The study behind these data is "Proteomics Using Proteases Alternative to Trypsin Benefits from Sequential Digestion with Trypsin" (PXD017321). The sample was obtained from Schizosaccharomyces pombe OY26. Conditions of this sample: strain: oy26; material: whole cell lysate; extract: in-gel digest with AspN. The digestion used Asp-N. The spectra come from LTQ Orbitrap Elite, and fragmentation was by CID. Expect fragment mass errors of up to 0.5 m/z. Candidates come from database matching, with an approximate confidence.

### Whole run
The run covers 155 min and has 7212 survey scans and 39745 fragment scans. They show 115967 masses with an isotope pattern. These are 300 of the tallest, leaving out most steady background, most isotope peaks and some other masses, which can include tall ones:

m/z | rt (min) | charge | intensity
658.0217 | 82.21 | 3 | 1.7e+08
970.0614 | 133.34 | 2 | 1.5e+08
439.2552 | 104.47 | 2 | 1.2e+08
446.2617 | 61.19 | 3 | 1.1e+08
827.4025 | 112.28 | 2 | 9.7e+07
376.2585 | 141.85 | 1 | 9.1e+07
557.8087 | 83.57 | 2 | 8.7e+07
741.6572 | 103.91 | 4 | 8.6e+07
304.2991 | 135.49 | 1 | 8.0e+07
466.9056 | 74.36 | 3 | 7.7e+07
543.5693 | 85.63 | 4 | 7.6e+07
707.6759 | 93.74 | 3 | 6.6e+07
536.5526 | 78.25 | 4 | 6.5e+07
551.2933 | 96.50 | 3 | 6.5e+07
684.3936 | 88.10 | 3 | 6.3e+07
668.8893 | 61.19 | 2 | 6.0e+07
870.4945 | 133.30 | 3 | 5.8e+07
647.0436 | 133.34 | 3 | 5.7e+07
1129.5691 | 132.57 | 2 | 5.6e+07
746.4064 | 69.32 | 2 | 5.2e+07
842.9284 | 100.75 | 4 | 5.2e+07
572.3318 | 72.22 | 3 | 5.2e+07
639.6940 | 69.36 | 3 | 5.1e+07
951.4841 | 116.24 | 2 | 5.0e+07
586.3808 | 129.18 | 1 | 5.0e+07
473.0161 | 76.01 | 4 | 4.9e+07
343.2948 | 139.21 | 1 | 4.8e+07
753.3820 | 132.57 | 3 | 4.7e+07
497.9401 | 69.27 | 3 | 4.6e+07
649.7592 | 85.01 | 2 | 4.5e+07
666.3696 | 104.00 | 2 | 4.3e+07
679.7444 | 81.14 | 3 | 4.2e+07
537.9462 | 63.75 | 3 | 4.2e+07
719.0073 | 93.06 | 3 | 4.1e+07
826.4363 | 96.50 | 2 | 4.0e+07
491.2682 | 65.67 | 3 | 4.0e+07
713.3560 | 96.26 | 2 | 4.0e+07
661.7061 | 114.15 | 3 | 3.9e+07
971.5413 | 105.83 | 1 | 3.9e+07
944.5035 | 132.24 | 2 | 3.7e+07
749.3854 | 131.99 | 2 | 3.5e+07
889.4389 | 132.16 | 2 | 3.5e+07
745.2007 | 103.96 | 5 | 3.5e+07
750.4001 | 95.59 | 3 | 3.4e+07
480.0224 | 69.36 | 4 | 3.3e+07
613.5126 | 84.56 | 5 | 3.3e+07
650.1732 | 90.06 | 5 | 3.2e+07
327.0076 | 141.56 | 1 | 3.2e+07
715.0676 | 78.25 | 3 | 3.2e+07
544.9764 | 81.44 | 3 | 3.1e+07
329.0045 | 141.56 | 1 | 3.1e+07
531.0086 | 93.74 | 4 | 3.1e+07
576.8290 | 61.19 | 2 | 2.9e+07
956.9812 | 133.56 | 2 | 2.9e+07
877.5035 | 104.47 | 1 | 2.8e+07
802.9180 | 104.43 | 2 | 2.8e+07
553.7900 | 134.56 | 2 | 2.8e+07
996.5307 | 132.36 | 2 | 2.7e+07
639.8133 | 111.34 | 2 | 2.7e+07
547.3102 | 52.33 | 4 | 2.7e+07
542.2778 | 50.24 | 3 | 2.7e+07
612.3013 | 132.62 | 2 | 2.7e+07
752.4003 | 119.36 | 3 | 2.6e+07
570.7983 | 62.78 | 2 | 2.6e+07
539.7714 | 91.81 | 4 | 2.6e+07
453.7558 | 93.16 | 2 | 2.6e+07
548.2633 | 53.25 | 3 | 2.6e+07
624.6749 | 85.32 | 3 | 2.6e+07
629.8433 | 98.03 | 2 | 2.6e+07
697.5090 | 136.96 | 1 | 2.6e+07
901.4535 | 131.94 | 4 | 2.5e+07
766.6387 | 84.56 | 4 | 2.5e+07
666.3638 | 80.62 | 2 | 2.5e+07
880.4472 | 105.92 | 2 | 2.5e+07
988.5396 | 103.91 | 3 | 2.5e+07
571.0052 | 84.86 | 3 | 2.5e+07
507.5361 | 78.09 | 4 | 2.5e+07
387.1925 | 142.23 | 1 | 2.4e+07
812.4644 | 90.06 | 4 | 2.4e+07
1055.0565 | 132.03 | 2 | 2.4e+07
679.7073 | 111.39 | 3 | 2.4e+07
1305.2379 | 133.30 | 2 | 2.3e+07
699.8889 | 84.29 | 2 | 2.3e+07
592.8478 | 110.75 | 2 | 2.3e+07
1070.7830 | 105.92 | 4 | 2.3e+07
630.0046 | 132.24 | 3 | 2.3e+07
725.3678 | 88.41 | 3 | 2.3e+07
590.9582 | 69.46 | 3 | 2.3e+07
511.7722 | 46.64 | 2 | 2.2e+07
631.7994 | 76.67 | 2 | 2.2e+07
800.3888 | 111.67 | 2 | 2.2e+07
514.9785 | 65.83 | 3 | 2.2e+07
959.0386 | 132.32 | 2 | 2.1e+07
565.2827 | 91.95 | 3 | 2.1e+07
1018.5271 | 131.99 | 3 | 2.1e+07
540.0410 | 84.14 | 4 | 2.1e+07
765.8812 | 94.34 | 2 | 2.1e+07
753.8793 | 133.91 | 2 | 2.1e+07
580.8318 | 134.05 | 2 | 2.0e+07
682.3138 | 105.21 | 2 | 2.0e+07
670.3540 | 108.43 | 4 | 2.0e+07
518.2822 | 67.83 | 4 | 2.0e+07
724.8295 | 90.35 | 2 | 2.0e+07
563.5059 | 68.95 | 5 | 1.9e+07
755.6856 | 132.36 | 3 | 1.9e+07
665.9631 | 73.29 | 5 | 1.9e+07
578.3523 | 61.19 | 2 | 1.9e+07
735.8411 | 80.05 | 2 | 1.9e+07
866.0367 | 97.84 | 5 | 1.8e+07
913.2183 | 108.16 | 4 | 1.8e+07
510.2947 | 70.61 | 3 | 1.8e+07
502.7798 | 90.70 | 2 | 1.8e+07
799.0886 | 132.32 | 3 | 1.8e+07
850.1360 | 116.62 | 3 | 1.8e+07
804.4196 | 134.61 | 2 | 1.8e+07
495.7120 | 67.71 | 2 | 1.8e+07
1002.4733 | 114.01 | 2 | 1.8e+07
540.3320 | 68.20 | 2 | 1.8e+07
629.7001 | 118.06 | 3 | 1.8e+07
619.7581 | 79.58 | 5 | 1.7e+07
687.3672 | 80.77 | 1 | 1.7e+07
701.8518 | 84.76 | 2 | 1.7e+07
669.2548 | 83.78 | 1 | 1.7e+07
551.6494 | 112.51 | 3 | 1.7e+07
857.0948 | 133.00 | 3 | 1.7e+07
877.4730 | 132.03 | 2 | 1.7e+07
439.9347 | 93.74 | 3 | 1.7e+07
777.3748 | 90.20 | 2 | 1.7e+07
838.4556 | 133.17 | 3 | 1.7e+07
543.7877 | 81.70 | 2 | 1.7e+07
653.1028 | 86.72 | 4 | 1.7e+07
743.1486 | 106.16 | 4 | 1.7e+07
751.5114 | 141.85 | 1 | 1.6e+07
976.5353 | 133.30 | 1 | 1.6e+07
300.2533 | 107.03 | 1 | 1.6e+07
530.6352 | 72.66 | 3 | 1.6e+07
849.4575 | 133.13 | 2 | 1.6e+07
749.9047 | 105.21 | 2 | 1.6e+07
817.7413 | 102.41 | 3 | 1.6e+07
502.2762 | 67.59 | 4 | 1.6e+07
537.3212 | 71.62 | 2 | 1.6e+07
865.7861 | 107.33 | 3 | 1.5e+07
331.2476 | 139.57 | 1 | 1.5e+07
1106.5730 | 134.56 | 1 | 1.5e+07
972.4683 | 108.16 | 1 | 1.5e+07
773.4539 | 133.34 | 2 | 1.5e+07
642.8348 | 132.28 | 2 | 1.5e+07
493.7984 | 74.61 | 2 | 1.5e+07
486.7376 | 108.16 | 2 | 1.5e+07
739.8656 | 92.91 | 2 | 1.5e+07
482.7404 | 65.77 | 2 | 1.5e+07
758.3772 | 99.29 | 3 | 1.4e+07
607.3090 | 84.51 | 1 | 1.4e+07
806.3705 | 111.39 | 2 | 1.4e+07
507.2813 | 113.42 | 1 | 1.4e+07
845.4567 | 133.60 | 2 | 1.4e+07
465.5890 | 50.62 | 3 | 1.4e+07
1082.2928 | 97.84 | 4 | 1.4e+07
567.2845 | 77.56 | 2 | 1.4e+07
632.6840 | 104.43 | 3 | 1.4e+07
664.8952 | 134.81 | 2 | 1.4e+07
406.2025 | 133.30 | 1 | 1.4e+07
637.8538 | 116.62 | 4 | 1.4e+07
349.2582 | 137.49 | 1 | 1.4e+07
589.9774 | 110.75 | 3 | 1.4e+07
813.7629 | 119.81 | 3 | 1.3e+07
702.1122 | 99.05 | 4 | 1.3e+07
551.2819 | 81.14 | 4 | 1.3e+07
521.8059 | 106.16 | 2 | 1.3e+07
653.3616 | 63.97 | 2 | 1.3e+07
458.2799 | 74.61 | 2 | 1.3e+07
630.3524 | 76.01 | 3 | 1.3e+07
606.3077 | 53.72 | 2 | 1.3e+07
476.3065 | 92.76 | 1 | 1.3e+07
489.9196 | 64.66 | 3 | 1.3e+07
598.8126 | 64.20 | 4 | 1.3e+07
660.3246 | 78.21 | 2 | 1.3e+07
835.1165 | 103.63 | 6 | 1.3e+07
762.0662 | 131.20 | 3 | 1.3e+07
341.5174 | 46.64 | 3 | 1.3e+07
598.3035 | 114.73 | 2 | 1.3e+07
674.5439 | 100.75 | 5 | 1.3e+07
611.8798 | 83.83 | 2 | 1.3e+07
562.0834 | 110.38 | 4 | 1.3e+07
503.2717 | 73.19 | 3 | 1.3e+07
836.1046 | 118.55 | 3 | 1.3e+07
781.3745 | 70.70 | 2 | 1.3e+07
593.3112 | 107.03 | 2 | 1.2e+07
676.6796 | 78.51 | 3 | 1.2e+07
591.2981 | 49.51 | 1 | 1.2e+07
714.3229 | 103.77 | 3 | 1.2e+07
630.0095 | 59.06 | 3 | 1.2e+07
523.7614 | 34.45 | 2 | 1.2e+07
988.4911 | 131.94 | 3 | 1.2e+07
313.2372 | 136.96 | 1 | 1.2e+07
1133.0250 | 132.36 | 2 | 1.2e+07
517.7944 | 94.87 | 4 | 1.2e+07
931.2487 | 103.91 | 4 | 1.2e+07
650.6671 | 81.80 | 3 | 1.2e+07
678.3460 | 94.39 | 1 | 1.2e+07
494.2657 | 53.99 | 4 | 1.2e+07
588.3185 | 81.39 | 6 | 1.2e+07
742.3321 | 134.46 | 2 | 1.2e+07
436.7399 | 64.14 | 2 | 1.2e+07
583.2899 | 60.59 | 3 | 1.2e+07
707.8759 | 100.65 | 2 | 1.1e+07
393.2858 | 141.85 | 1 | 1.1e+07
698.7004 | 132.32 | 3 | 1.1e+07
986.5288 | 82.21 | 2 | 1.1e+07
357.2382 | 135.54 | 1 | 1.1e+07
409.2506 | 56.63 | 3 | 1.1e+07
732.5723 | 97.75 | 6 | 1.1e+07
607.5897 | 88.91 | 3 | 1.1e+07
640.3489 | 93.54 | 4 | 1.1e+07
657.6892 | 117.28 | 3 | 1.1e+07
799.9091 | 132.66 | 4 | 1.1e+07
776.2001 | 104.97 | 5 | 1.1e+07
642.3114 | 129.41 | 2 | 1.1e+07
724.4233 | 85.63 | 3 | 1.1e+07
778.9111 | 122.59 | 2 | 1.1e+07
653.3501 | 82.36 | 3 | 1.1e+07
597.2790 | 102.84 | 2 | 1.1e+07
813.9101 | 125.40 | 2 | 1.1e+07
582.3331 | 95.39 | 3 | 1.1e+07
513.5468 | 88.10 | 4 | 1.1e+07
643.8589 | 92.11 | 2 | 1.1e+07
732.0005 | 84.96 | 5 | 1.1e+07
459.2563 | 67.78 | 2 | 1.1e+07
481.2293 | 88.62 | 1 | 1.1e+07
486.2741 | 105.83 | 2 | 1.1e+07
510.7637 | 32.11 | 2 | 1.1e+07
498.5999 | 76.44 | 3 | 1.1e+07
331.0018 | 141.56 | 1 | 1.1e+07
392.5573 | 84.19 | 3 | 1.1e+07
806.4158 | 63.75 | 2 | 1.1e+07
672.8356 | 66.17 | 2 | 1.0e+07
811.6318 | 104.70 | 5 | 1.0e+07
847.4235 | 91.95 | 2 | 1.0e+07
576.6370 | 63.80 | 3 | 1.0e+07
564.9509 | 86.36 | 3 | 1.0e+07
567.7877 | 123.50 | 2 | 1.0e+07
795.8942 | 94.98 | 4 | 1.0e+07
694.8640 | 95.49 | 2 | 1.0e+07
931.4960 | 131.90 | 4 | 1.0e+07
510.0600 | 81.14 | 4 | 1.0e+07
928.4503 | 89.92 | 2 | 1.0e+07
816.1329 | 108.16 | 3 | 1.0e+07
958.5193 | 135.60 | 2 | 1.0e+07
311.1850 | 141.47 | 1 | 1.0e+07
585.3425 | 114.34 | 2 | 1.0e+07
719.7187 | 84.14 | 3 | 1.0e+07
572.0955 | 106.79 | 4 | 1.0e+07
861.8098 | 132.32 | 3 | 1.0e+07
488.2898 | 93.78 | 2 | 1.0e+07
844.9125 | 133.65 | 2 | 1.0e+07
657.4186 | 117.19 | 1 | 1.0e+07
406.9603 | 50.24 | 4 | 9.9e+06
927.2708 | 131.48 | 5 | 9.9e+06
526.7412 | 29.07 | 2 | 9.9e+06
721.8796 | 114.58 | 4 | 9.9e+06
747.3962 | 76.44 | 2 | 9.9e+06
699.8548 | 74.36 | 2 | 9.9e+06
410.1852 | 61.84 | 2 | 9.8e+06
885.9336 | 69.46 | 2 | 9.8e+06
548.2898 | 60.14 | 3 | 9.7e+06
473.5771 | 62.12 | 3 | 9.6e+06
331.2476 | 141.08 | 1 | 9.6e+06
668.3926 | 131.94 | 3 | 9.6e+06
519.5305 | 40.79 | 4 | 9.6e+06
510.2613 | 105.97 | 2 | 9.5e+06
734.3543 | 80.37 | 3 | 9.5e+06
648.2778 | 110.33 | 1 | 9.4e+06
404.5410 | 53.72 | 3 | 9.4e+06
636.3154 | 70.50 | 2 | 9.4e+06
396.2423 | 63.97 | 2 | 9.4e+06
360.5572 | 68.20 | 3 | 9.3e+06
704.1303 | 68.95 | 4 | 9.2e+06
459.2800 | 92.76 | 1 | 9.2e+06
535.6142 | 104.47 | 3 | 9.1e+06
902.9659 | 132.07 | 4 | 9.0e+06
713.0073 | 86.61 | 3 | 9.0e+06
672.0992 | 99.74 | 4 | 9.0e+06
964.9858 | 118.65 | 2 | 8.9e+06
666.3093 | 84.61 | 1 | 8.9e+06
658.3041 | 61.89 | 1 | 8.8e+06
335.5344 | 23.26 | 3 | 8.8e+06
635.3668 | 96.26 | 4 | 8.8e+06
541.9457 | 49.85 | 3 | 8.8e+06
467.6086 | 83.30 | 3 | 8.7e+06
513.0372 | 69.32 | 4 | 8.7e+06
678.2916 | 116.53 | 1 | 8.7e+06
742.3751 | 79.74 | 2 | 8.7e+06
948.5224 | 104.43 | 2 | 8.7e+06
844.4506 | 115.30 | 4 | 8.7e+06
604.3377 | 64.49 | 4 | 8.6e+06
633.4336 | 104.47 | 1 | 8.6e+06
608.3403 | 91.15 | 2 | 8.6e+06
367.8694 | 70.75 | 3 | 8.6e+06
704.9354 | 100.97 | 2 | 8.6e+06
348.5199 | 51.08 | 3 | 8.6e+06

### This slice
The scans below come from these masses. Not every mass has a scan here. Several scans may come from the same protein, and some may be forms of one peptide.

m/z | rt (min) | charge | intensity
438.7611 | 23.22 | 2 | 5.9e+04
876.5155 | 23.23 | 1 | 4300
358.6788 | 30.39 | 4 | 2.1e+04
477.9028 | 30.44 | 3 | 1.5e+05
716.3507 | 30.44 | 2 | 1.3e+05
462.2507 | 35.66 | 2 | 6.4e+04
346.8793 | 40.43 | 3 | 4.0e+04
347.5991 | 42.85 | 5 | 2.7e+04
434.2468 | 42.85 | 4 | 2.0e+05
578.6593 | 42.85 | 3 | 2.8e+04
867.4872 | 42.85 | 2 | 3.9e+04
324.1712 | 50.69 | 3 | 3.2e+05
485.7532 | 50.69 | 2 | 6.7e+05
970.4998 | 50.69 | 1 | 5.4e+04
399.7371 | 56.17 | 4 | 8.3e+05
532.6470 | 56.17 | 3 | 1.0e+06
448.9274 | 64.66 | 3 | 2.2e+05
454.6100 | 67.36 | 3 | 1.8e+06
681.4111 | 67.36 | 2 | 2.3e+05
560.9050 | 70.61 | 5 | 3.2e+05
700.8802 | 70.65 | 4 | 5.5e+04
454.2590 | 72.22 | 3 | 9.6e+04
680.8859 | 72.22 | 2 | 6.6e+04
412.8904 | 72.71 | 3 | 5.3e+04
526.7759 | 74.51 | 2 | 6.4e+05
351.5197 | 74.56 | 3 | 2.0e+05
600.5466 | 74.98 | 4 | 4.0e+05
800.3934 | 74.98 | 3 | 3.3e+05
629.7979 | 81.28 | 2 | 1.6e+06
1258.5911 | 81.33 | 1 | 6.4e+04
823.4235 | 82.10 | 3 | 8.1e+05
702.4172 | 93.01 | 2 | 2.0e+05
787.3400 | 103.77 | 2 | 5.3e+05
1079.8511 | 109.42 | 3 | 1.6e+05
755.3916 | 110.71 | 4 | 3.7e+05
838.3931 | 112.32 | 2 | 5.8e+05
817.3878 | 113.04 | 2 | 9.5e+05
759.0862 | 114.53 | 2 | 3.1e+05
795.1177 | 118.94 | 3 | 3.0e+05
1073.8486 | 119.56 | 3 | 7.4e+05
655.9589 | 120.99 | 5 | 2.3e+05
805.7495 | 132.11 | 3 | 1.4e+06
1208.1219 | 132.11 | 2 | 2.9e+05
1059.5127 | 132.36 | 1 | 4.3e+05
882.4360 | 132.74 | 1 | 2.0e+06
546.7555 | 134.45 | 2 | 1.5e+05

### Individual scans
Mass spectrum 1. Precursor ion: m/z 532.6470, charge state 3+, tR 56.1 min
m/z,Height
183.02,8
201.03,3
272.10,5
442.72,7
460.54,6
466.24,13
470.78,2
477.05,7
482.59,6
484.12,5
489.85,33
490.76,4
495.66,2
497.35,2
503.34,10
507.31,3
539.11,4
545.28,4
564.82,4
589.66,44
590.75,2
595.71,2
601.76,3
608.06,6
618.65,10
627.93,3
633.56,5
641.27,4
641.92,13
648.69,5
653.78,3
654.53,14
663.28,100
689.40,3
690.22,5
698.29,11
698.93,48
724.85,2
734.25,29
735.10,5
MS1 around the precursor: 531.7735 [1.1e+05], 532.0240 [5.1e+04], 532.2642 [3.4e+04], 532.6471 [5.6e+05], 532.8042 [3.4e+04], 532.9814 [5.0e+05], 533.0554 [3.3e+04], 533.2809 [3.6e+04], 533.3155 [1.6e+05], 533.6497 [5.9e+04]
Interpreted peaks: 589.66 is y10²⁺, 663.28 is y11²⁺, 698.29 is y12²⁺, 466.24 is y12³⁺, 734.25 is y13²⁺, 489.85 is y13³⁺, 201.03 is b2, 272.10 is b3, 503.34 is b13³⁺, 183.02 is b2-H2O
Ranked matches:
1) [+42.0106]-SAAFTISKKRKFVA | 90%

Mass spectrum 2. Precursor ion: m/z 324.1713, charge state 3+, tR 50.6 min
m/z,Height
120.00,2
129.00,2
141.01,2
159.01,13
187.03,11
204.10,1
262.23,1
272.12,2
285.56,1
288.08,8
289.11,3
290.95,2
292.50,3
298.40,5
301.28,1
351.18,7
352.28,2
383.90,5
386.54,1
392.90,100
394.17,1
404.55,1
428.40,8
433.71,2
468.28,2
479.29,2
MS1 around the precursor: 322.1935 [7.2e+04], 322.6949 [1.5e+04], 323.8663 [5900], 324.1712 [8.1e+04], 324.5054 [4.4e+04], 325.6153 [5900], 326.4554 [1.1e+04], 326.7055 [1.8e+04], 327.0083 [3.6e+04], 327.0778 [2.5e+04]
Interpreted peaks: 351.18 is y3, 290.95 is y5²⁺, 392.90 is y7²⁺, 428.40 is y8²⁺, 129.00 is y1-H2O, 159.01 is a2, 120.00 is immonium F, 352.28 is y3 iso1
Ranked matches:
1) DAFGTKFGK | 99%

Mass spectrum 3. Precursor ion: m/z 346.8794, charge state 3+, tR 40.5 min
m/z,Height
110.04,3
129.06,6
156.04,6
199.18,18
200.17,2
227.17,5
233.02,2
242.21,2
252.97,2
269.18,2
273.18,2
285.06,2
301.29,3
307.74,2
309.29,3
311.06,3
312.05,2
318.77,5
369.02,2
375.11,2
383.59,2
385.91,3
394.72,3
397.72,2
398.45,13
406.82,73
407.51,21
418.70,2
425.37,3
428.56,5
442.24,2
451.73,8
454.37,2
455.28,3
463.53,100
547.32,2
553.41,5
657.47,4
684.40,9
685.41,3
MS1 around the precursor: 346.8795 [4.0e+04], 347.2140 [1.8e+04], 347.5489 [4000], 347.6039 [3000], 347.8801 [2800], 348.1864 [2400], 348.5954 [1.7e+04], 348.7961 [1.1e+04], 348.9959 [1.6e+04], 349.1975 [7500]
Interpreted peaks: 156.04 is y1, 269.18 is y2, 425.37 is y3, 553.41 is y4, 684.40 is y5, 406.82 is y6²⁺, 463.53 is y7²⁺, 227.17 is b2, 307.74 is b5²⁺, 385.91 is b6²⁺, 398.45 is y6-NH3²⁺, 199.18 is a2, 110.04 is immonium H, 685.41 is y5 iso1
Ranked matches:
1) LLKMQRIH | 99%

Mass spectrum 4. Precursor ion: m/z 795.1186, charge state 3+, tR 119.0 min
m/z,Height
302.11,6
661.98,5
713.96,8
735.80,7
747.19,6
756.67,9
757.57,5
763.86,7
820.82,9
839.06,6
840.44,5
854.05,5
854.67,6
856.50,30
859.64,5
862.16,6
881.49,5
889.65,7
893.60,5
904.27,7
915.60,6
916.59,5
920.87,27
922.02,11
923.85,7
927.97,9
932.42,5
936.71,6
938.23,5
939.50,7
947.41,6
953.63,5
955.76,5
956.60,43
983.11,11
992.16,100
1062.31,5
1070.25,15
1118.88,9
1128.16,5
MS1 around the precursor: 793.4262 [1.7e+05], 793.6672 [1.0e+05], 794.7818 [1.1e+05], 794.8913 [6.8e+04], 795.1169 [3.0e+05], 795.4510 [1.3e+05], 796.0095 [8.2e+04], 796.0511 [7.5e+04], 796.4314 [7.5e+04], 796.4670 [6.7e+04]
Interpreted peaks: 915.60 is y8, 735.80 is y13²⁺, 820.82 is y15²⁺, 856.50 is y16²⁺, 920.87 is y17²⁺, 756.67 is y22³⁺, 302.11 is b3, 1062.31 is b21²⁺, 1118.88 is b22²⁺
Ranked matches:
1) DEGVAAEAAVRVSVLESLVRALK selected as M+1 | 90%

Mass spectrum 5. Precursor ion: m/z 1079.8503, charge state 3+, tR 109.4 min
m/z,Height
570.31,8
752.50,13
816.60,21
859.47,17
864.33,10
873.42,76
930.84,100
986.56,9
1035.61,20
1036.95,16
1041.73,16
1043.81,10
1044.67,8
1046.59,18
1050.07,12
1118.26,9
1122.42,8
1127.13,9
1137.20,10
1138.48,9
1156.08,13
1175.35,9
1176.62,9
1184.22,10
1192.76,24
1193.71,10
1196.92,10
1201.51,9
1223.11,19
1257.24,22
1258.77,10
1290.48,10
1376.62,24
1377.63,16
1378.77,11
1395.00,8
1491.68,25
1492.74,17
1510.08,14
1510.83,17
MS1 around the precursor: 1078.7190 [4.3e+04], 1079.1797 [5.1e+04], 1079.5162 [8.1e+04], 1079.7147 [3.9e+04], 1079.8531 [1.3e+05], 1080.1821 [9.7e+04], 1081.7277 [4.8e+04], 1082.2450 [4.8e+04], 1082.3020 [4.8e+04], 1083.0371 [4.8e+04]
Interpreted peaks: 1376.62 is y12, 1491.68 is y13, 570.31 is b5, 986.56 is b9, 816.60 is b15²⁺, 873.42 is b16²⁺, 930.84 is b17²⁺, 1192.76 is b22²⁺, 1395.00 is b25²⁺, 1510.08 is b27²⁺, 1127.13 is b21-H2O²⁺, 1377.63 is y12 iso1, 1492.74 is y13 iso1
Ranked matches:
1) DARKVPGFDNLSAMEIDPNLSIQEM[+15.9949]TEQA selected as M+2 | 75%
2) DARKVPGFDN[+0.9840]LSAMEIDPNLSIQEM[+15.9949]TEQA selected as M+1 | 10%
3) none of these | 15%

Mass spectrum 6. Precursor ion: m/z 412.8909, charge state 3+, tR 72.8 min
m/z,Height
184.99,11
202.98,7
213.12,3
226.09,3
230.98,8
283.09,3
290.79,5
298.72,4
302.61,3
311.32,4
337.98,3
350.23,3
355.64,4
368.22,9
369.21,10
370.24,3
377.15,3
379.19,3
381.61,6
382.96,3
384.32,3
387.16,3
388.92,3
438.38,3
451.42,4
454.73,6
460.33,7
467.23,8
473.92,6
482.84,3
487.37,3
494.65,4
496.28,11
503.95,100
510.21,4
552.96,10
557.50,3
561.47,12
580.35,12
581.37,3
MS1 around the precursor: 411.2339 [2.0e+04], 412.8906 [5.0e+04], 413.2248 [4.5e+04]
Interpreted peaks: 368.22 is y3, 467.23 is y4, 580.35 is y5, 503.95 is y9²⁺, 561.47 is y10²⁺, 230.98 is b2, 202.98 is a2, 369.21 is b10³⁺ or y10-NH3³⁺, 581.37 is y5 iso1
Ranked matches:
1) DDSNPKLVVHL | 99%

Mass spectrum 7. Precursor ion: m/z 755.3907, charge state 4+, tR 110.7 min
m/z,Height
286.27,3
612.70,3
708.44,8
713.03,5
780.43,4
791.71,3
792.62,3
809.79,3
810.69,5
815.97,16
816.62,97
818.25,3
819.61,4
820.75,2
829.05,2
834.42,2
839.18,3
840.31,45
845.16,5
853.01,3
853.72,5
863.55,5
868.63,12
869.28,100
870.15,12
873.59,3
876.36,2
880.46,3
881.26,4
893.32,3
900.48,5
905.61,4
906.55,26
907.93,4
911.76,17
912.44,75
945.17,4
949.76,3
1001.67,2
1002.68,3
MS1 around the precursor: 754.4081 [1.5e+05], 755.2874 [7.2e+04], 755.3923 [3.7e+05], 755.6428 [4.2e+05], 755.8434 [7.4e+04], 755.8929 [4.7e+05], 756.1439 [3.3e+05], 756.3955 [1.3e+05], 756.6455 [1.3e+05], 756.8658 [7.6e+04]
Interpreted peaks: 945.17 is y18²⁺, 1001.67 is y19²⁺, 869.28 is y25³⁺, 911.76 is y26³⁺, 286.27 is b3, 780.43 is b15²⁺
Ranked matches:
1) DGLESAPEAFIGMLQGKNSGKTIVKIADE | 90%

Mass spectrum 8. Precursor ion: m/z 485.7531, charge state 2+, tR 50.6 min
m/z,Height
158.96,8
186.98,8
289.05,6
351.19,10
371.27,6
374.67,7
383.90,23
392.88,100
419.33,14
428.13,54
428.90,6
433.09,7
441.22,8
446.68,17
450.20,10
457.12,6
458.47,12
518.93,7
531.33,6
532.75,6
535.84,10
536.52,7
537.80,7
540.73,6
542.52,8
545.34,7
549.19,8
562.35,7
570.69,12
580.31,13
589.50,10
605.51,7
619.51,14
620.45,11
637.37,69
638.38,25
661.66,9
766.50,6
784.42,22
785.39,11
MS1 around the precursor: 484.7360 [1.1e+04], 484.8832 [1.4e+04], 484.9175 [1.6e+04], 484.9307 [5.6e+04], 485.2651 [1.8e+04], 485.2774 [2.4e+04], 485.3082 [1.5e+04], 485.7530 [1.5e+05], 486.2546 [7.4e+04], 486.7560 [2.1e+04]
Same neutral mass as scan 2, at another charge and at about the same time. Recurring here: that scan's y3, y7²⁺ and y8²⁺.
Interpreted peaks: 351.19 is y3, 580.31 is y5, 637.37 is y6, 784.42 is y7, 392.88 is y7²⁺, 428.13 is y8²⁺, 186.98 is b2, 562.35 is y5-H2O, 766.50 is y7-H2O, 419.33 is y8-H2O²⁺, 638.38 is y6 iso1, 785.39 is y7 iso1
Ranked matches:
1) DAFGTKFGK | 99%

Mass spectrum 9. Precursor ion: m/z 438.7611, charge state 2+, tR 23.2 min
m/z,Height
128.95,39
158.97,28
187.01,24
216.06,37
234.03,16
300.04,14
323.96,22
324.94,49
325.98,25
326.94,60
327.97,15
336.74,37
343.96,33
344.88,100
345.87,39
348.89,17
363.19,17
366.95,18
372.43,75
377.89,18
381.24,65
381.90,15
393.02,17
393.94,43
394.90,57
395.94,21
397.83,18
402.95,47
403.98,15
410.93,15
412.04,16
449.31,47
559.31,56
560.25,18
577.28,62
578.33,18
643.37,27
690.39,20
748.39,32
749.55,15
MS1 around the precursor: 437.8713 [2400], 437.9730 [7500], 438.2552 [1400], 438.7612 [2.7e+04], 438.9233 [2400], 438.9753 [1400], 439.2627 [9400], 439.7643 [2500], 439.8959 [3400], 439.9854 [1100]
Interpreted peaks: 234.03 is y2, 449.31 is y4, 577.28 is y5, 690.39 is y6, 381.24 is y7²⁺, 187.01 is b2, 300.04 is b3, 643.37 is b6, 158.97 is a2, 578.33 is y5 iso1
Ranked matches:
1) DALKSKSK | 99%

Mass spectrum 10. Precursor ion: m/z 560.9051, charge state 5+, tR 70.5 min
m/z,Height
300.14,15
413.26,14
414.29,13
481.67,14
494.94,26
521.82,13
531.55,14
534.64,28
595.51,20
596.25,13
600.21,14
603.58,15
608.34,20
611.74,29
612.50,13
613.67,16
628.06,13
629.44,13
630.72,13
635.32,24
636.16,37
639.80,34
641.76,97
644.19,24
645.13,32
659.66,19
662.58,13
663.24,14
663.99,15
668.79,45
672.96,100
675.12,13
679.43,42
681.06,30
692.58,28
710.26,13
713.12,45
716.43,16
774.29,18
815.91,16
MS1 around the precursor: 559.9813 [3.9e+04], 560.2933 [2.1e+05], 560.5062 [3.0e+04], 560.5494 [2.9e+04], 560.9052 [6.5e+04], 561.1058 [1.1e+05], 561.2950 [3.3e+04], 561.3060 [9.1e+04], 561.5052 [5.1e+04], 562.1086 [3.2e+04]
Interpreted peaks: 645.13 is y11²⁺, 716.43 is y13²⁺, 641.76 is y17³⁺, 679.43 is y18³⁺, 595.51 is y10²⁺ or b10-H2O²⁺
Ranked matches:
1) DKEYETLAEKYAAVTKTVEKKKDI | 90%

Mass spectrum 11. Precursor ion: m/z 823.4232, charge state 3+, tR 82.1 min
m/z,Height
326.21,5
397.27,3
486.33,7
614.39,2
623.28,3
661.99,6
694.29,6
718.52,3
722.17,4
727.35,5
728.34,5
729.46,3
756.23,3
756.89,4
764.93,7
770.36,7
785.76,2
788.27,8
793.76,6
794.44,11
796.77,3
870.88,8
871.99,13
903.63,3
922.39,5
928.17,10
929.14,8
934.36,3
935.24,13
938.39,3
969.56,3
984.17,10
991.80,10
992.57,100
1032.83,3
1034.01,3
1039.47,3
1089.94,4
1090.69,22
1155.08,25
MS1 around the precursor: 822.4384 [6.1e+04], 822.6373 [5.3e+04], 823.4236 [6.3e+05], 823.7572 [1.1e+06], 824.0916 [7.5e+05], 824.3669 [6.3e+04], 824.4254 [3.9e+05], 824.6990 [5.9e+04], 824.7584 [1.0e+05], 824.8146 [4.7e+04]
Interpreted peaks: 486.33 is y5, 614.39 is y6, 935.24 is y17²⁺, 938.39 is b8, 1039.47 is b9, 764.93 is b13²⁺, 928.17 is b16²⁺, 1155.08 is b20²⁺, 991.80 is b17²⁺ or y18-NH3²⁺
Ranked matches:
1) DPKEEEPITKPYTVINQPVEAA | 90%

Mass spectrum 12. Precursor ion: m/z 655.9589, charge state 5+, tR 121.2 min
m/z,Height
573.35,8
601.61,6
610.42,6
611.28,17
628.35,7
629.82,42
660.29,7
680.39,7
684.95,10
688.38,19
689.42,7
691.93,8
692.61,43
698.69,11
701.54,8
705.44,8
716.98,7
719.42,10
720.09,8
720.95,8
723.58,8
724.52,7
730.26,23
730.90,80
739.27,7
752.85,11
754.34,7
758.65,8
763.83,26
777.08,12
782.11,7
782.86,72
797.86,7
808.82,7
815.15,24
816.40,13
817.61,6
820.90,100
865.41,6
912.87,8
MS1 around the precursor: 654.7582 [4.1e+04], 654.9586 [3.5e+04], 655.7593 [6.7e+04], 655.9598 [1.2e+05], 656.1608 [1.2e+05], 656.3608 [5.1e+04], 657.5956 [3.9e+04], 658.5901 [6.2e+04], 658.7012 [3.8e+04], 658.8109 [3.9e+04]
Interpreted peaks: no assignments
Ranked matches: no confident match

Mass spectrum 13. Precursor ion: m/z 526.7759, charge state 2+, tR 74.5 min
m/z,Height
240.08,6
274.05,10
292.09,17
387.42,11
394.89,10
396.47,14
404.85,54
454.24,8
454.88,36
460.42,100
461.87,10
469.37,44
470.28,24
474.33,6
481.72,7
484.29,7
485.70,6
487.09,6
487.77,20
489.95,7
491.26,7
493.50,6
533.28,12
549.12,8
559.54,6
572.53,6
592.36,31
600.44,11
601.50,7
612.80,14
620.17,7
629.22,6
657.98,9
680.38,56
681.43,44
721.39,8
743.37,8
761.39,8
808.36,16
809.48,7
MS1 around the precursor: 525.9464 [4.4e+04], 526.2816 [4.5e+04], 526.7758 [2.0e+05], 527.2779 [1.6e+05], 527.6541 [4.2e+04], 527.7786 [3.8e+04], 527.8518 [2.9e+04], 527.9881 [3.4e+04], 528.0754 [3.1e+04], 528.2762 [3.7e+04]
Interpreted peaks: 292.09 is y2, 533.28 is y4, 680.38 is y5, 808.36 is y6, 404.85 is y6²⁺, 469.37 is y7²⁺, 761.39 is b6, 274.05 is y2-H2O, 743.37 is b6-H2O, 809.48 is y6 iso1
Ranked matches:
1) DEKFKIC[+57.0215]L | 99%

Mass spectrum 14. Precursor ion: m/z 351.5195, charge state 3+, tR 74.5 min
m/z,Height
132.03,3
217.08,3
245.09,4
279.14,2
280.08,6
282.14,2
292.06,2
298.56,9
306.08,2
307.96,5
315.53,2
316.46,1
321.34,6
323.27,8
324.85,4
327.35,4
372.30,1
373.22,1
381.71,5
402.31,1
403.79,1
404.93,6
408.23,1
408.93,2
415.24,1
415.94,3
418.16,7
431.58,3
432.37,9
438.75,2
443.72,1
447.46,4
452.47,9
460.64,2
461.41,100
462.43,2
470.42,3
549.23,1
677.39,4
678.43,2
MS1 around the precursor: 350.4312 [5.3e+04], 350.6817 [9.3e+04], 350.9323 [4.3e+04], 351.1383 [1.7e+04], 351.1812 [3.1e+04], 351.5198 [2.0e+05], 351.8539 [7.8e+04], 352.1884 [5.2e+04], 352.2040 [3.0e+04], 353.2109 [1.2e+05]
Interpreted peaks: 132.03 is y1, 245.09 is b2, 324.85 is b5²⁺, 461.41 is b7²⁺, 452.47 is b7-H2O²⁺
Ranked matches:
1) DEKFKIC[+57.0215]L | 99%

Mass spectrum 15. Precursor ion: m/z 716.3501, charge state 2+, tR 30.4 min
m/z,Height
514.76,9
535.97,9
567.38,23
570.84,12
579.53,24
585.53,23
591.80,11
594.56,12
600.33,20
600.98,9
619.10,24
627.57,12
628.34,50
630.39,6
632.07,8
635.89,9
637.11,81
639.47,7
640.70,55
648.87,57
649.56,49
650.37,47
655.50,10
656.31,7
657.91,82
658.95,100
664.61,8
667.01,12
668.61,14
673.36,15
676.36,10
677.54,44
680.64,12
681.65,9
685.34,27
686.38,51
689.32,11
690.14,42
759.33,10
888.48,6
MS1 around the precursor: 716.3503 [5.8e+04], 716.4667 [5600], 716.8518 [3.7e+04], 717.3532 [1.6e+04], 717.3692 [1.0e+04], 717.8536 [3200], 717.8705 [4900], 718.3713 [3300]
Interpreted peaks: 673.36 is y5, 594.56 is y9²⁺, 658.95 is y10²⁺, 630.39 is b5, 759.33 is b6, 888.48 is b7, 657.91 is b10²⁺
Ranked matches:
1) DERTQEERNRV | 99%

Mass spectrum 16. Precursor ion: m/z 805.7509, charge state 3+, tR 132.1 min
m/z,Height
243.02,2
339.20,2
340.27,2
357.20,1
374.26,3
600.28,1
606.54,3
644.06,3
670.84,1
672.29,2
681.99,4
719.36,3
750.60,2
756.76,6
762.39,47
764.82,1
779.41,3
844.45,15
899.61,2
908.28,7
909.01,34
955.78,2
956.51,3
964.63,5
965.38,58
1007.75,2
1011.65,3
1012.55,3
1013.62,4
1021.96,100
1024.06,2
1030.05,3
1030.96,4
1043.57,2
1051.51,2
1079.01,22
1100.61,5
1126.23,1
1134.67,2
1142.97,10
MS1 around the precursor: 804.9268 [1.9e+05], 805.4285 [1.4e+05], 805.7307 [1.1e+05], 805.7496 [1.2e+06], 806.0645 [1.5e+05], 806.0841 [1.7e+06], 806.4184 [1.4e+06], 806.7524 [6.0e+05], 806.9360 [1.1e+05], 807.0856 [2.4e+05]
Interpreted peaks: 374.26 is y3, 965.38 is b17²⁺, 1021.96 is b18²⁺, 1079.01 is b19²⁺, 1142.97 is b20²⁺, 762.39 is b20³⁺, 1012.55 is b18-H2O²⁺
Ranked matches:
1) DAQSGAEREIQRTMLELLNQL | 90%

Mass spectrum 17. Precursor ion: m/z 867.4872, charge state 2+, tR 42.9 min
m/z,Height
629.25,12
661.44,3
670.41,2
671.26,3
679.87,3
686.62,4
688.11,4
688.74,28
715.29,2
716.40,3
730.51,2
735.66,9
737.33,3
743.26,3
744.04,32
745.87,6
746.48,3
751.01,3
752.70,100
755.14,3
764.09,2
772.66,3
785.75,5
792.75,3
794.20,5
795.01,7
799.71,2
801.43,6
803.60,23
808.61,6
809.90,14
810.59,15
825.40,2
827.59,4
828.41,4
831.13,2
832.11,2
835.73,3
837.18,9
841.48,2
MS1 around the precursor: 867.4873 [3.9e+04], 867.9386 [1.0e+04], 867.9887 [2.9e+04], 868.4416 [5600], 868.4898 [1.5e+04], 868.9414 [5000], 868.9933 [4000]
Interpreted peaks: 752.70 is y12²⁺, 809.90 is y13²⁺, 744.04 is b12²⁺, 715.29 is b6-H2O
Ranked matches:
1) DDFRQAREKVLKTK | 90%

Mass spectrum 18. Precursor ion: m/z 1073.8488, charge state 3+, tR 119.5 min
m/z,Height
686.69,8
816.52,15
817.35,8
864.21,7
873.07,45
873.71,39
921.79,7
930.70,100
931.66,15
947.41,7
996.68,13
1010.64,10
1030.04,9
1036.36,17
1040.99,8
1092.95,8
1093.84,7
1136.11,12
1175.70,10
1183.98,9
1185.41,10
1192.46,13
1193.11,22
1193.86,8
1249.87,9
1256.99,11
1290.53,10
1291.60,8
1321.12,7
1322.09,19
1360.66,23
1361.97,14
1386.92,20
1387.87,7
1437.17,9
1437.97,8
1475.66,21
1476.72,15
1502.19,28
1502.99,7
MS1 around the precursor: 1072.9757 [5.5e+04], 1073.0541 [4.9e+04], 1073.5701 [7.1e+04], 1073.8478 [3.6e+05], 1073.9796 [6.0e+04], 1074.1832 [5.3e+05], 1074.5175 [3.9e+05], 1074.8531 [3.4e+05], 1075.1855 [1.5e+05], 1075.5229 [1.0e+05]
Interpreted peaks: 1036.36 is y9, 1360.66 is y12, 1475.66 is y13, 686.69 is b13²⁺, 816.52 is b15²⁺, 873.07 is b16²⁺, 930.70 is b17²⁺, 1092.95 is b20²⁺, 1136.11 is b21²⁺, 1192.46 is b22²⁺, 1256.99 is b23²⁺, 1321.12 is b24²⁺, 1386.92 is b25²⁺, 1437.17 is b26²⁺, 1502.19 is b27²⁺, 864.21 is b16-H2O²⁺, 1476.72 is y13 iso1
Ranked matches:
1) DARKVPGFDNLSAMEIDPNLSIQEMTEQA | 90%

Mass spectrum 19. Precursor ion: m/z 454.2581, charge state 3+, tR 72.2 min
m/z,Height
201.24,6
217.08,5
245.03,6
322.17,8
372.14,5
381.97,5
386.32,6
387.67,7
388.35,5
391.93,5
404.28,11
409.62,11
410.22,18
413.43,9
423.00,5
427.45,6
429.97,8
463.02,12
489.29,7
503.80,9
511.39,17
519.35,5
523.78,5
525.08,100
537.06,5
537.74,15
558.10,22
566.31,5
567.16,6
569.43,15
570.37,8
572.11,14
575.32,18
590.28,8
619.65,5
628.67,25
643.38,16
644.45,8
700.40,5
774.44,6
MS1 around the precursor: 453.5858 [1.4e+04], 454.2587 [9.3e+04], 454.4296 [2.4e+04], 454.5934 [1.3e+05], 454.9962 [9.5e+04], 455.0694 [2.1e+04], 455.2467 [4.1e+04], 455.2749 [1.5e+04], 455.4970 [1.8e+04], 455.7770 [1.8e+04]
Interpreted peaks: 489.29 is y4, 590.28 is y5, 569.43 is b5, 700.40 is b6, 386.32 is b7²⁺, 572.11 is b10²⁺, 628.67 is b11²⁺, 643.38 is y6-H2O, 322.17 is y6-H2O²⁺, 774.44 is y7-H2O, 644.45 is y6-H2O iso1
Ranked matches:
1) DIKVIMATNRIS | 99%

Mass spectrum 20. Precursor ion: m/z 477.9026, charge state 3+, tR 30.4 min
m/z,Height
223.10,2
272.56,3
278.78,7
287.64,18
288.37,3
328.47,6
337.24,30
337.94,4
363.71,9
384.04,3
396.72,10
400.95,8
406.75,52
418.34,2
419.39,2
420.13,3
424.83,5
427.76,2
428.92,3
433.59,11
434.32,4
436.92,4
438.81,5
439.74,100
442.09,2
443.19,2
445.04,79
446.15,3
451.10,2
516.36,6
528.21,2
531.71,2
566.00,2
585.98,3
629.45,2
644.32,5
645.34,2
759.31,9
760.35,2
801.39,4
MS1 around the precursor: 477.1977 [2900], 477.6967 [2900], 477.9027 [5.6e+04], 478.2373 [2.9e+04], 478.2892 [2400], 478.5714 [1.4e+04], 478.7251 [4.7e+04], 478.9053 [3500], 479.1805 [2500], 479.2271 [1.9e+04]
Interpreted peaks: 337.24 is y5²⁺, 516.36 is y8²⁺, 396.72 is y9³⁺, 439.74 is y10³⁺, 400.95 is b3, 759.31 is b6, 445.04 is b7²⁺, 760.35 is b6 iso1
Ranked matches:
1) DERTQEERNRV | 90%

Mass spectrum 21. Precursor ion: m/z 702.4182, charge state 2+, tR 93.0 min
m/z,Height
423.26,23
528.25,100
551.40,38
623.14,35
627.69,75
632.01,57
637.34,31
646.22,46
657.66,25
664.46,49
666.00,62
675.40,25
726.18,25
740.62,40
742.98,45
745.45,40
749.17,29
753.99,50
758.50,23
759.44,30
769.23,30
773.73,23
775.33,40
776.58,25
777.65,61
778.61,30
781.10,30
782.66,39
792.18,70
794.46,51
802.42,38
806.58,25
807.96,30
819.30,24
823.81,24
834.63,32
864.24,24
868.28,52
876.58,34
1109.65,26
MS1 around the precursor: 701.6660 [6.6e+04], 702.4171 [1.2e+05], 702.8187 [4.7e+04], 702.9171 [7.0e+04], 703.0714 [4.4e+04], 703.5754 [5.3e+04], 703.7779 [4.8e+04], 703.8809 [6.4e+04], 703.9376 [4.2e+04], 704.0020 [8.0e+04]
Interpreted peaks: 423.26 is y3, 551.40 is y4, 664.46 is y5, 777.65 is y6, 876.58 is y7, 632.01 is y11²⁺, 528.25 is b5, 740.62 is b7, 1109.65 is b10, 778.61 is y6 iso1
Ranked matches:
1) [+42.0106]-VSNNAVIIKKYL | 99%

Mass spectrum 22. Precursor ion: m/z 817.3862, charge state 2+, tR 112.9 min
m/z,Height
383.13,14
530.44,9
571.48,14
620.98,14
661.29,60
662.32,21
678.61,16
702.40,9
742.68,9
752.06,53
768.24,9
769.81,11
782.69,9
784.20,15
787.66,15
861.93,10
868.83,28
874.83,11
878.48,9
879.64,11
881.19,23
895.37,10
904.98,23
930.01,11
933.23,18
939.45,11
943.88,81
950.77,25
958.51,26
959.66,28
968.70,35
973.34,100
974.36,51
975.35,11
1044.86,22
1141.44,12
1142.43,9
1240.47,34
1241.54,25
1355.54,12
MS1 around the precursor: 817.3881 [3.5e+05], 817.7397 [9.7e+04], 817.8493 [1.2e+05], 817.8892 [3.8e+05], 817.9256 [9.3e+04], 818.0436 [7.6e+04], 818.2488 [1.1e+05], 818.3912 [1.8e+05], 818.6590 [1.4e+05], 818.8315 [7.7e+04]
Interpreted peaks: 661.29 is y6, 973.34 is b9, 1141.44 is b11, 1240.47 is b12, 1355.54 is b13, 752.06 is b14²⁺, 662.32 is y6 iso1, 974.36 is b9 iso1, 1142.43 is b11 iso1, 1241.54 is b12 iso1
Ranked matches:
1) DGFMIHSGQPAVDFI | 90%

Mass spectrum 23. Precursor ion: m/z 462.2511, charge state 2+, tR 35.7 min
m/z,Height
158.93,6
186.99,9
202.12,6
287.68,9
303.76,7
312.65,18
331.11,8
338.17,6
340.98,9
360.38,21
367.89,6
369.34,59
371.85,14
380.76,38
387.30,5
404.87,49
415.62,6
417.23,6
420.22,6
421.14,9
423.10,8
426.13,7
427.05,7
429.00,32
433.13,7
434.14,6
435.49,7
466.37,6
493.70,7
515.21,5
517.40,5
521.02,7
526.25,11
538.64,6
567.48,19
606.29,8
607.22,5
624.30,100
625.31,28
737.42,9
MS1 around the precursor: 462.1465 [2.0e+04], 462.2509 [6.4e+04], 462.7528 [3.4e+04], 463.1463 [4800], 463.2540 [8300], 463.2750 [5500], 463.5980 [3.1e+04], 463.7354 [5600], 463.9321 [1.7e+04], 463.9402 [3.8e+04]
Interpreted peaks: 338.17 is y2, 466.37 is y3, 567.48 is y4, 624.30 is y5, 312.65 is y5²⁺, 737.42 is y6, 369.34 is y6²⁺, 404.87 is y7²⁺, 186.99 is b2, 371.85 is b7²⁺, 606.29 is y5-H2O, 360.38 is y6-H2O²⁺, 158.93 is a2, 625.31 is y5 iso1
Ranked matches:
1) DAIGTKRY | 99%

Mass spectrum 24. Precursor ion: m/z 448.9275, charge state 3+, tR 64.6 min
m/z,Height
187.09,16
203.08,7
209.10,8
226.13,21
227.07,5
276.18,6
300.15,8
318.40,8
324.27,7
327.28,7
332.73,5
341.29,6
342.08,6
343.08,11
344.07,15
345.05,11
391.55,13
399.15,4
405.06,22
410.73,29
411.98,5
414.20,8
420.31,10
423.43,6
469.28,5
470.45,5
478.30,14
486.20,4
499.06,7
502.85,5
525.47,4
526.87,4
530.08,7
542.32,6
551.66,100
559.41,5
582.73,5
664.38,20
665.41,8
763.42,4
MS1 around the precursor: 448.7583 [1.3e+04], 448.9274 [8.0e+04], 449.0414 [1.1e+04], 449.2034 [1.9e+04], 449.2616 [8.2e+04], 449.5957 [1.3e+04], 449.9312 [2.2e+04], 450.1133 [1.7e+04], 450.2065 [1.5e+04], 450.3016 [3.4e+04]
Interpreted peaks: 203.08 is y2, 478.30 is y4, 664.38 is y5, 763.42 is y6, 502.85 is y8²⁺, 551.66 is y9²⁺, 410.73 is y10³⁺, 469.28 is b4, 414.20 is b10³⁺, 226.13 is b2-H2O, 665.41 is y5 iso1
Ranked matches:
1) DKPKIVWFKPS | 99%

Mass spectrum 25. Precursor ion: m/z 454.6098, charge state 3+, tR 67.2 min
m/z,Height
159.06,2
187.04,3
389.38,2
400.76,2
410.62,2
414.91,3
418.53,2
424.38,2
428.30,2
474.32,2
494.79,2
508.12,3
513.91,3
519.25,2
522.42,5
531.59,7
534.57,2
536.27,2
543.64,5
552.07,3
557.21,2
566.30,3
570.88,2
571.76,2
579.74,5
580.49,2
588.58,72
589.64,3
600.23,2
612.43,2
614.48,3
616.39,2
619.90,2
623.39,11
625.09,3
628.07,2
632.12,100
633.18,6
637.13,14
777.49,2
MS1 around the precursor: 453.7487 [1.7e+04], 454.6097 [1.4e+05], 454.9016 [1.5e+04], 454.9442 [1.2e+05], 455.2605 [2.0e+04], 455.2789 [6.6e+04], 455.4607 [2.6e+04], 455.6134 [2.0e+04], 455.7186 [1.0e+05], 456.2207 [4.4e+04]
Interpreted peaks: 777.49 is y6, 389.38 is y6²⁺, 531.59 is y9²⁺, 588.58 is y10²⁺, 632.12 is y11²⁺, 187.04 is b2, 159.06 is a2
Ranked matches:
1) VSNNAVIIKKYL | 99%

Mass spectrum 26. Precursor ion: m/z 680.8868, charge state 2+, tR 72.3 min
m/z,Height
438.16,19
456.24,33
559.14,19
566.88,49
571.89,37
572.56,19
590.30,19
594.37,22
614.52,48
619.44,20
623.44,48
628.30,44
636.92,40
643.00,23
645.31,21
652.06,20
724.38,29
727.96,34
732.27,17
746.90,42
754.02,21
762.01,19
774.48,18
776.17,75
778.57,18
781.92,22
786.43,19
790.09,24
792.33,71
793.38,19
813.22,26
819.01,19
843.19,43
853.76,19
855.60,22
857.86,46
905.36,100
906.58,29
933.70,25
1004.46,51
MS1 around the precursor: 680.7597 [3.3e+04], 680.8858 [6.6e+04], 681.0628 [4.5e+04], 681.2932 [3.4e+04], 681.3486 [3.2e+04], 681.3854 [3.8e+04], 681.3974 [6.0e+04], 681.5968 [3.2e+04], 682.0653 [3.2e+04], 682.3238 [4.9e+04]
Same neutral mass as scan 19, in a different charge state and at about the same time. Recurring here: scan 19's b10²⁺, b11²⁺ and y5.
Interpreted peaks: 590.30 is y5, 792.33 is y7, 905.36 is y8, 1004.46 is y9, 566.88 is y10²⁺, 623.44 is y11²⁺, 456.24 is b4, 571.89 is b10²⁺, 628.30 is b11²⁺, 438.16 is b4-H2O, 793.38 is y7 iso1
Ranked matches:
1) DIKVIMATNRIS | 99%

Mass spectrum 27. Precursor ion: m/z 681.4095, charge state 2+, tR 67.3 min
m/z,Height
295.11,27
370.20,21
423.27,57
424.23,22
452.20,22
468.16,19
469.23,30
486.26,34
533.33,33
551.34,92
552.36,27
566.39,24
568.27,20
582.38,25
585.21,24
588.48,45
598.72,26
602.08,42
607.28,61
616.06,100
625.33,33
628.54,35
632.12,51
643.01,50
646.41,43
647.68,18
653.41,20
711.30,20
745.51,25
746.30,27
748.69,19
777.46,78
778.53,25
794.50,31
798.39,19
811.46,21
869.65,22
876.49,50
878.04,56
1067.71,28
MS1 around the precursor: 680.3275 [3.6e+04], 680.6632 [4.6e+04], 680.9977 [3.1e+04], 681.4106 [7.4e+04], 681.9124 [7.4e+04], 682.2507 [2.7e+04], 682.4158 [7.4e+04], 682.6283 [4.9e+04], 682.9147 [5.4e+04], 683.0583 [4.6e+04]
Same neutral mass as scan 25, at another charge and at about the same time. The peaks in common include scan 25's y6, y10²⁺ and y11²⁺.
Interpreted peaks: 295.11 is y2, 423.27 is y3, 551.34 is y4, 777.46 is y6, 876.49 is y7, 588.48 is y10²⁺, 632.12 is y11²⁺, 486.26 is b5, 585.21 is b6, 811.46 is b8, 1067.71 is b10, 616.06 is b11²⁺, 533.33 is y4-H2O, 646.41 is y5-H2O, 468.16 is b5-H2O, 469.23 is b5-NH3, 568.27 is b6-NH3, 424.23 is y3 iso1, 552.36 is y4 iso1, 778.53 is y6 iso1
Ranked matches:
1) VSNNAVIIKKYL | 99%

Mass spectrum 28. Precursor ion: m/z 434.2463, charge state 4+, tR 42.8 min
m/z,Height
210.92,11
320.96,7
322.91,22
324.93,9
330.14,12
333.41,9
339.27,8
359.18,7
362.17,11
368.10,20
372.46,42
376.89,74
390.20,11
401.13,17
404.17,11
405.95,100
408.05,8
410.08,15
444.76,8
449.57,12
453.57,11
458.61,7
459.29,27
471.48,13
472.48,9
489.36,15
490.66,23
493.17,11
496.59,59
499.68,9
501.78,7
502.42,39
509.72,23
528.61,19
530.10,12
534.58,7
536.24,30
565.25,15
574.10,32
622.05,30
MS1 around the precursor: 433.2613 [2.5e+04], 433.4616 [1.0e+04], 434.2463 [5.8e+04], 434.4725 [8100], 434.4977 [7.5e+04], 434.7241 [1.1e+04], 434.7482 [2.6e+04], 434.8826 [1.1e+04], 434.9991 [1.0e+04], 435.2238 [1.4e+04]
Interpreted peaks: 489.36 is y4, 502.42 is y12³⁺, 509.72 is b8²⁺, 574.10 is b9²⁺, 496.59 is b12³⁺
Ranked matches:
1) DDFRQAREKVLKTK | 99%

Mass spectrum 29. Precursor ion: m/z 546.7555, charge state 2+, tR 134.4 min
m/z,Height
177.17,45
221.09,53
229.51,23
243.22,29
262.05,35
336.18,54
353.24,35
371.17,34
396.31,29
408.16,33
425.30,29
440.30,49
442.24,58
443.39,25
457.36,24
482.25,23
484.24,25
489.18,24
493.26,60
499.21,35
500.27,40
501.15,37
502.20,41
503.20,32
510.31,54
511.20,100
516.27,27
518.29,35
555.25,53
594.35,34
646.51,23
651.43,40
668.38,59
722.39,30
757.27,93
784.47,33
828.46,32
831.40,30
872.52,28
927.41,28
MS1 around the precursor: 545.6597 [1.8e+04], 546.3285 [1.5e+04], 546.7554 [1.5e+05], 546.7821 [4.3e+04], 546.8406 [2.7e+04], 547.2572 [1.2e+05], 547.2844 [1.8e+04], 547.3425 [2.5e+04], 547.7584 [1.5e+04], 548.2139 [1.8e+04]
Interpreted peaks: 336.18 is y3, 499.21 is y4, 646.51 is y5, 594.35 is b5, 757.27 is b6, 927.41 is b8
Ranked matches:
1) DSPFFYGLF | 85%
2) none of these | 15%

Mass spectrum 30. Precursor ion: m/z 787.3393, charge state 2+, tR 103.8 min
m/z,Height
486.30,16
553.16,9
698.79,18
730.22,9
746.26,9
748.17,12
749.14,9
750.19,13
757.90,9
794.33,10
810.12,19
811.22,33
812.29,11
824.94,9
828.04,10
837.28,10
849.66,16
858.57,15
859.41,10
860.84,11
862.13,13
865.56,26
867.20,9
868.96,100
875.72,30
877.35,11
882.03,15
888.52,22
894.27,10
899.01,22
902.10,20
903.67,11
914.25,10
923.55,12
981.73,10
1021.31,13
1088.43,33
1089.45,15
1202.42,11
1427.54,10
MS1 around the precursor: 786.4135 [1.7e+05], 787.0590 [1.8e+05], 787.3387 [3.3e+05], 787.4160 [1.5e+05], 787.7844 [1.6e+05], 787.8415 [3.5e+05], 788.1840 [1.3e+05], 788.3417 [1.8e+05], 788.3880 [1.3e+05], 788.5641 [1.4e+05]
Interpreted peaks: 553.16 is y5, 877.35 is y8, 1088.43 is y10, 1202.42 is y11, 811.22 is b7, 1021.31 is b9, 1427.54 is b13, 746.26 is y7-NH3, 794.33 is b7-NH3, 812.29 is b7 iso1, 1089.45 is y10 iso1
Ranked matches:
1) DQQNPNNPLSGMMQ | 90%

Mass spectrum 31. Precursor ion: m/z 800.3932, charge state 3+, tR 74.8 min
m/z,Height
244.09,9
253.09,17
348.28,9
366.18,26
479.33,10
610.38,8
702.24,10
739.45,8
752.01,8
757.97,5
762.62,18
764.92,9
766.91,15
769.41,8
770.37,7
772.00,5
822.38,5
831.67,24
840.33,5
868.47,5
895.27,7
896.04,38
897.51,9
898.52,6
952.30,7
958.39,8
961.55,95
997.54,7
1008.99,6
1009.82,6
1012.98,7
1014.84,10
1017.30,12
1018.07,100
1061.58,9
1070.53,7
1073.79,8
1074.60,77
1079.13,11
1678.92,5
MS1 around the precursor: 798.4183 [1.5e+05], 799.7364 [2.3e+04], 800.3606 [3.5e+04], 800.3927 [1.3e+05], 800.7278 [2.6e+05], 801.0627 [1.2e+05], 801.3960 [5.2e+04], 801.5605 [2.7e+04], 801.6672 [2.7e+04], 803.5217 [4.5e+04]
Interpreted peaks: 244.09 is y2, 702.24 is y11²⁺, 895.27 is y14²⁺, 1017.30 is y16²⁺, 1073.79 is y17²⁺, 253.09 is b2, 366.18 is b3, 479.33 is b4, 610.38 is b5, 739.45 is b6, 868.47 is b7, 997.54 is b8, 958.39 is b15²⁺, 1014.84 is b16²⁺, 348.28 is b3-H2O, 840.33 is a7
Ranked matches:
1) DHLLMEEEYVQNQERLKPQ | 99%

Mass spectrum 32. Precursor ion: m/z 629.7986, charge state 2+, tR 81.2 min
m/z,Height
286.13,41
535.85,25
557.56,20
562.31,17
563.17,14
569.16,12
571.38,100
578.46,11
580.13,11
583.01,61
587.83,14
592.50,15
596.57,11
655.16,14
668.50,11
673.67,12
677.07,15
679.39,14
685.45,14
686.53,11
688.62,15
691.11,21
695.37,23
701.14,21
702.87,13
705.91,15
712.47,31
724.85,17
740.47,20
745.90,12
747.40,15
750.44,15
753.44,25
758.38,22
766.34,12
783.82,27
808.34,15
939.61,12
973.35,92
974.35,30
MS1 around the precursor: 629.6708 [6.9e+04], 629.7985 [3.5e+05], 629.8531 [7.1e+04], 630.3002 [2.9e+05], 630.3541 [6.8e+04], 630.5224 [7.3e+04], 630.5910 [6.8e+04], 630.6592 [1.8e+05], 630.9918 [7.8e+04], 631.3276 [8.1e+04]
Interpreted peaks: 286.13 is y3, 695.37 is y7, 808.34 is y8, 701.14 is b6, 973.35 is b9, 571.38 is b11²⁺, 974.35 is b9 iso1
Ranked matches:
1) DGFMIHSGQPAV | 99%

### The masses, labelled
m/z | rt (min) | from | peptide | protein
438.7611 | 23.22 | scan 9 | DALKSKSK | SPBC13E7.07
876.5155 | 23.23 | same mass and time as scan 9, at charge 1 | DALKSKSK | SPBC13E7.07
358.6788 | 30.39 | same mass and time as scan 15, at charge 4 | DERTQEERNRV | mts2
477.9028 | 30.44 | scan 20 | DERTQEERNRV | mts2
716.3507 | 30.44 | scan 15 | DERTQEERNRV | mts2
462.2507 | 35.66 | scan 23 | DAIGTKRY | mts2
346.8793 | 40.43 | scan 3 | LLKMQRIH | mts2
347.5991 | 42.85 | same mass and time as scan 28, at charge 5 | DDFRQAREKVLKTK | mts2
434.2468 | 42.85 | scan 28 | DDFRQAREKVLKTK | mts2
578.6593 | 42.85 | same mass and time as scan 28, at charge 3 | DDFRQAREKVLKTK | mts2
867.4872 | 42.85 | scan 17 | DDFRQAREKVLKTK | mts2
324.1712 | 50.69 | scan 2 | DAFGTKFGK | get3
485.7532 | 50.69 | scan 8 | DAFGTKFGK | get3
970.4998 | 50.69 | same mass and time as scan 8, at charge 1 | DAFGTKFGK | get3
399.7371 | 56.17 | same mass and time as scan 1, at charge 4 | [+42.0106]-SAAFTISKKRKFVA | rps3
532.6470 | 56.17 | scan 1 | [+42.0106]-SAAFTISKKRKFVA | rps3
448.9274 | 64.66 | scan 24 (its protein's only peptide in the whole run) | DKPKIVWFKPS | sts5 (rests on one peptide)
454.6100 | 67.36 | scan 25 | VSNNAVIIKKYL | SPAPB24D3.08c
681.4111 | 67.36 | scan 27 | VSNNAVIIKKYL | SPAPB24D3.08c
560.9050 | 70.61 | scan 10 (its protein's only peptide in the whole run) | DKEYETLAEKYAAVTKTVEKKKDI | SPAC9E9.04 (rests on one peptide)
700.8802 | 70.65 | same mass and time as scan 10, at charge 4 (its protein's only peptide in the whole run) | DKEYETLAEKYAAVTKTVEKKKDI | SPAC9E9.04 (rests on one peptide)
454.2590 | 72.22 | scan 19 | DIKVIMATNRIS | mts2
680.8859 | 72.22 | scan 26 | DIKVIMATNRIS | mts2
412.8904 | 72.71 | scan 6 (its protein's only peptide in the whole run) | DDSNPKLVVHL | pmc1 (rests on one peptide)
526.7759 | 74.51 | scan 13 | DEKFKIC[+57.0215]L | SPAPB24D3.08c
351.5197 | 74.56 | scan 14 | DEKFKIC[+57.0215]L | SPAPB24D3.08c
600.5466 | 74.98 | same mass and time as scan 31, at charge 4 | DHLLMEEEYVQNQERLKPQ | mts2
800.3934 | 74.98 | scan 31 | DHLLMEEEYVQNQERLKPQ | mts2
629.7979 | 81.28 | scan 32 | DGFMIHSGQPAV | rps3
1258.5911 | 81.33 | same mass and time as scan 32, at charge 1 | DGFMIHSGQPAV | rps3
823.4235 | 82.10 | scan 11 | DPKEEEPITKPYTVINQPVEAA | rps3
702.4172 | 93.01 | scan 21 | [+42.0106]-VSNNAVIIKKYL | SPAPB24D3.08c
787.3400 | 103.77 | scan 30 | DQQNPNNPLSGMMQ | get3
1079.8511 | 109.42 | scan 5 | DARKVPGFDNLSAMEIDPNLSIQEM[+15.9949]TEQA selected as M+2 (uncertain) | get3
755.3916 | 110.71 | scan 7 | DGLESAPEAFIGMLQGKNSGKTIVKIADE | SPAPB24D3.08c
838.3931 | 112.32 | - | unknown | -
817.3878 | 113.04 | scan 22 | DGFMIHSGQPAVDFI | rps3
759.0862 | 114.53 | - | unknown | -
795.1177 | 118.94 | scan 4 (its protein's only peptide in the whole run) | DEGVAAEAAVRVSVLESLVRALK selected as M+1 | atp16 (rests on one peptide)
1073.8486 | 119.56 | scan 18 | DARKVPGFDNLSAMEIDPNLSIQEMTEQA | get3
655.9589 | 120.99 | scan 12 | unknown | -
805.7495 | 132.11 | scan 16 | DAQSGAEREIQRTMLELLNQL | mts2
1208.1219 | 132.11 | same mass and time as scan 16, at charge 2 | DAQSGAEREIQRTMLELLNQL | mts2
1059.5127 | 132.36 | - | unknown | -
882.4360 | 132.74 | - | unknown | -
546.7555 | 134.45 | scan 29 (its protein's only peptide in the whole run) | DSPFFYGLF | ptc4 (rests on one peptide)

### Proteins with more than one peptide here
- Scans 1, 11, 22 and 32: 4 peptides of Small ribosomal subunit protein uS3 (rps3, O60128). These scans cover residues 2-15, 156-170 and 211-232 of its 249 residues.
- Scans 2, 5, 8, 18 and 30: 3 peptides of ATPase get3 (get3, Q9P7F8). These scans cover residues 63-114 of its 329 residues.
- Scans 3, 15, 16, 17, 19, 20, 23, 26, 28 and 31: 7 peptides of 26S proteasome regulatory subunit 4 homolog (mts2, P36612). These scans cover residues 69-106, 294-322, 331-342 and 424-437 of its 448 residues.
- Scans 7, 13, 14, 21, 25 and 27: 3 peptides of Zinc-type alcohol dehydrogenase-like protein PB24D3.08c (SPAPB24D3.08c, Q9C0Y6). These scans cover residues 2-13, 195-202 and 321-349 of its 349 residues.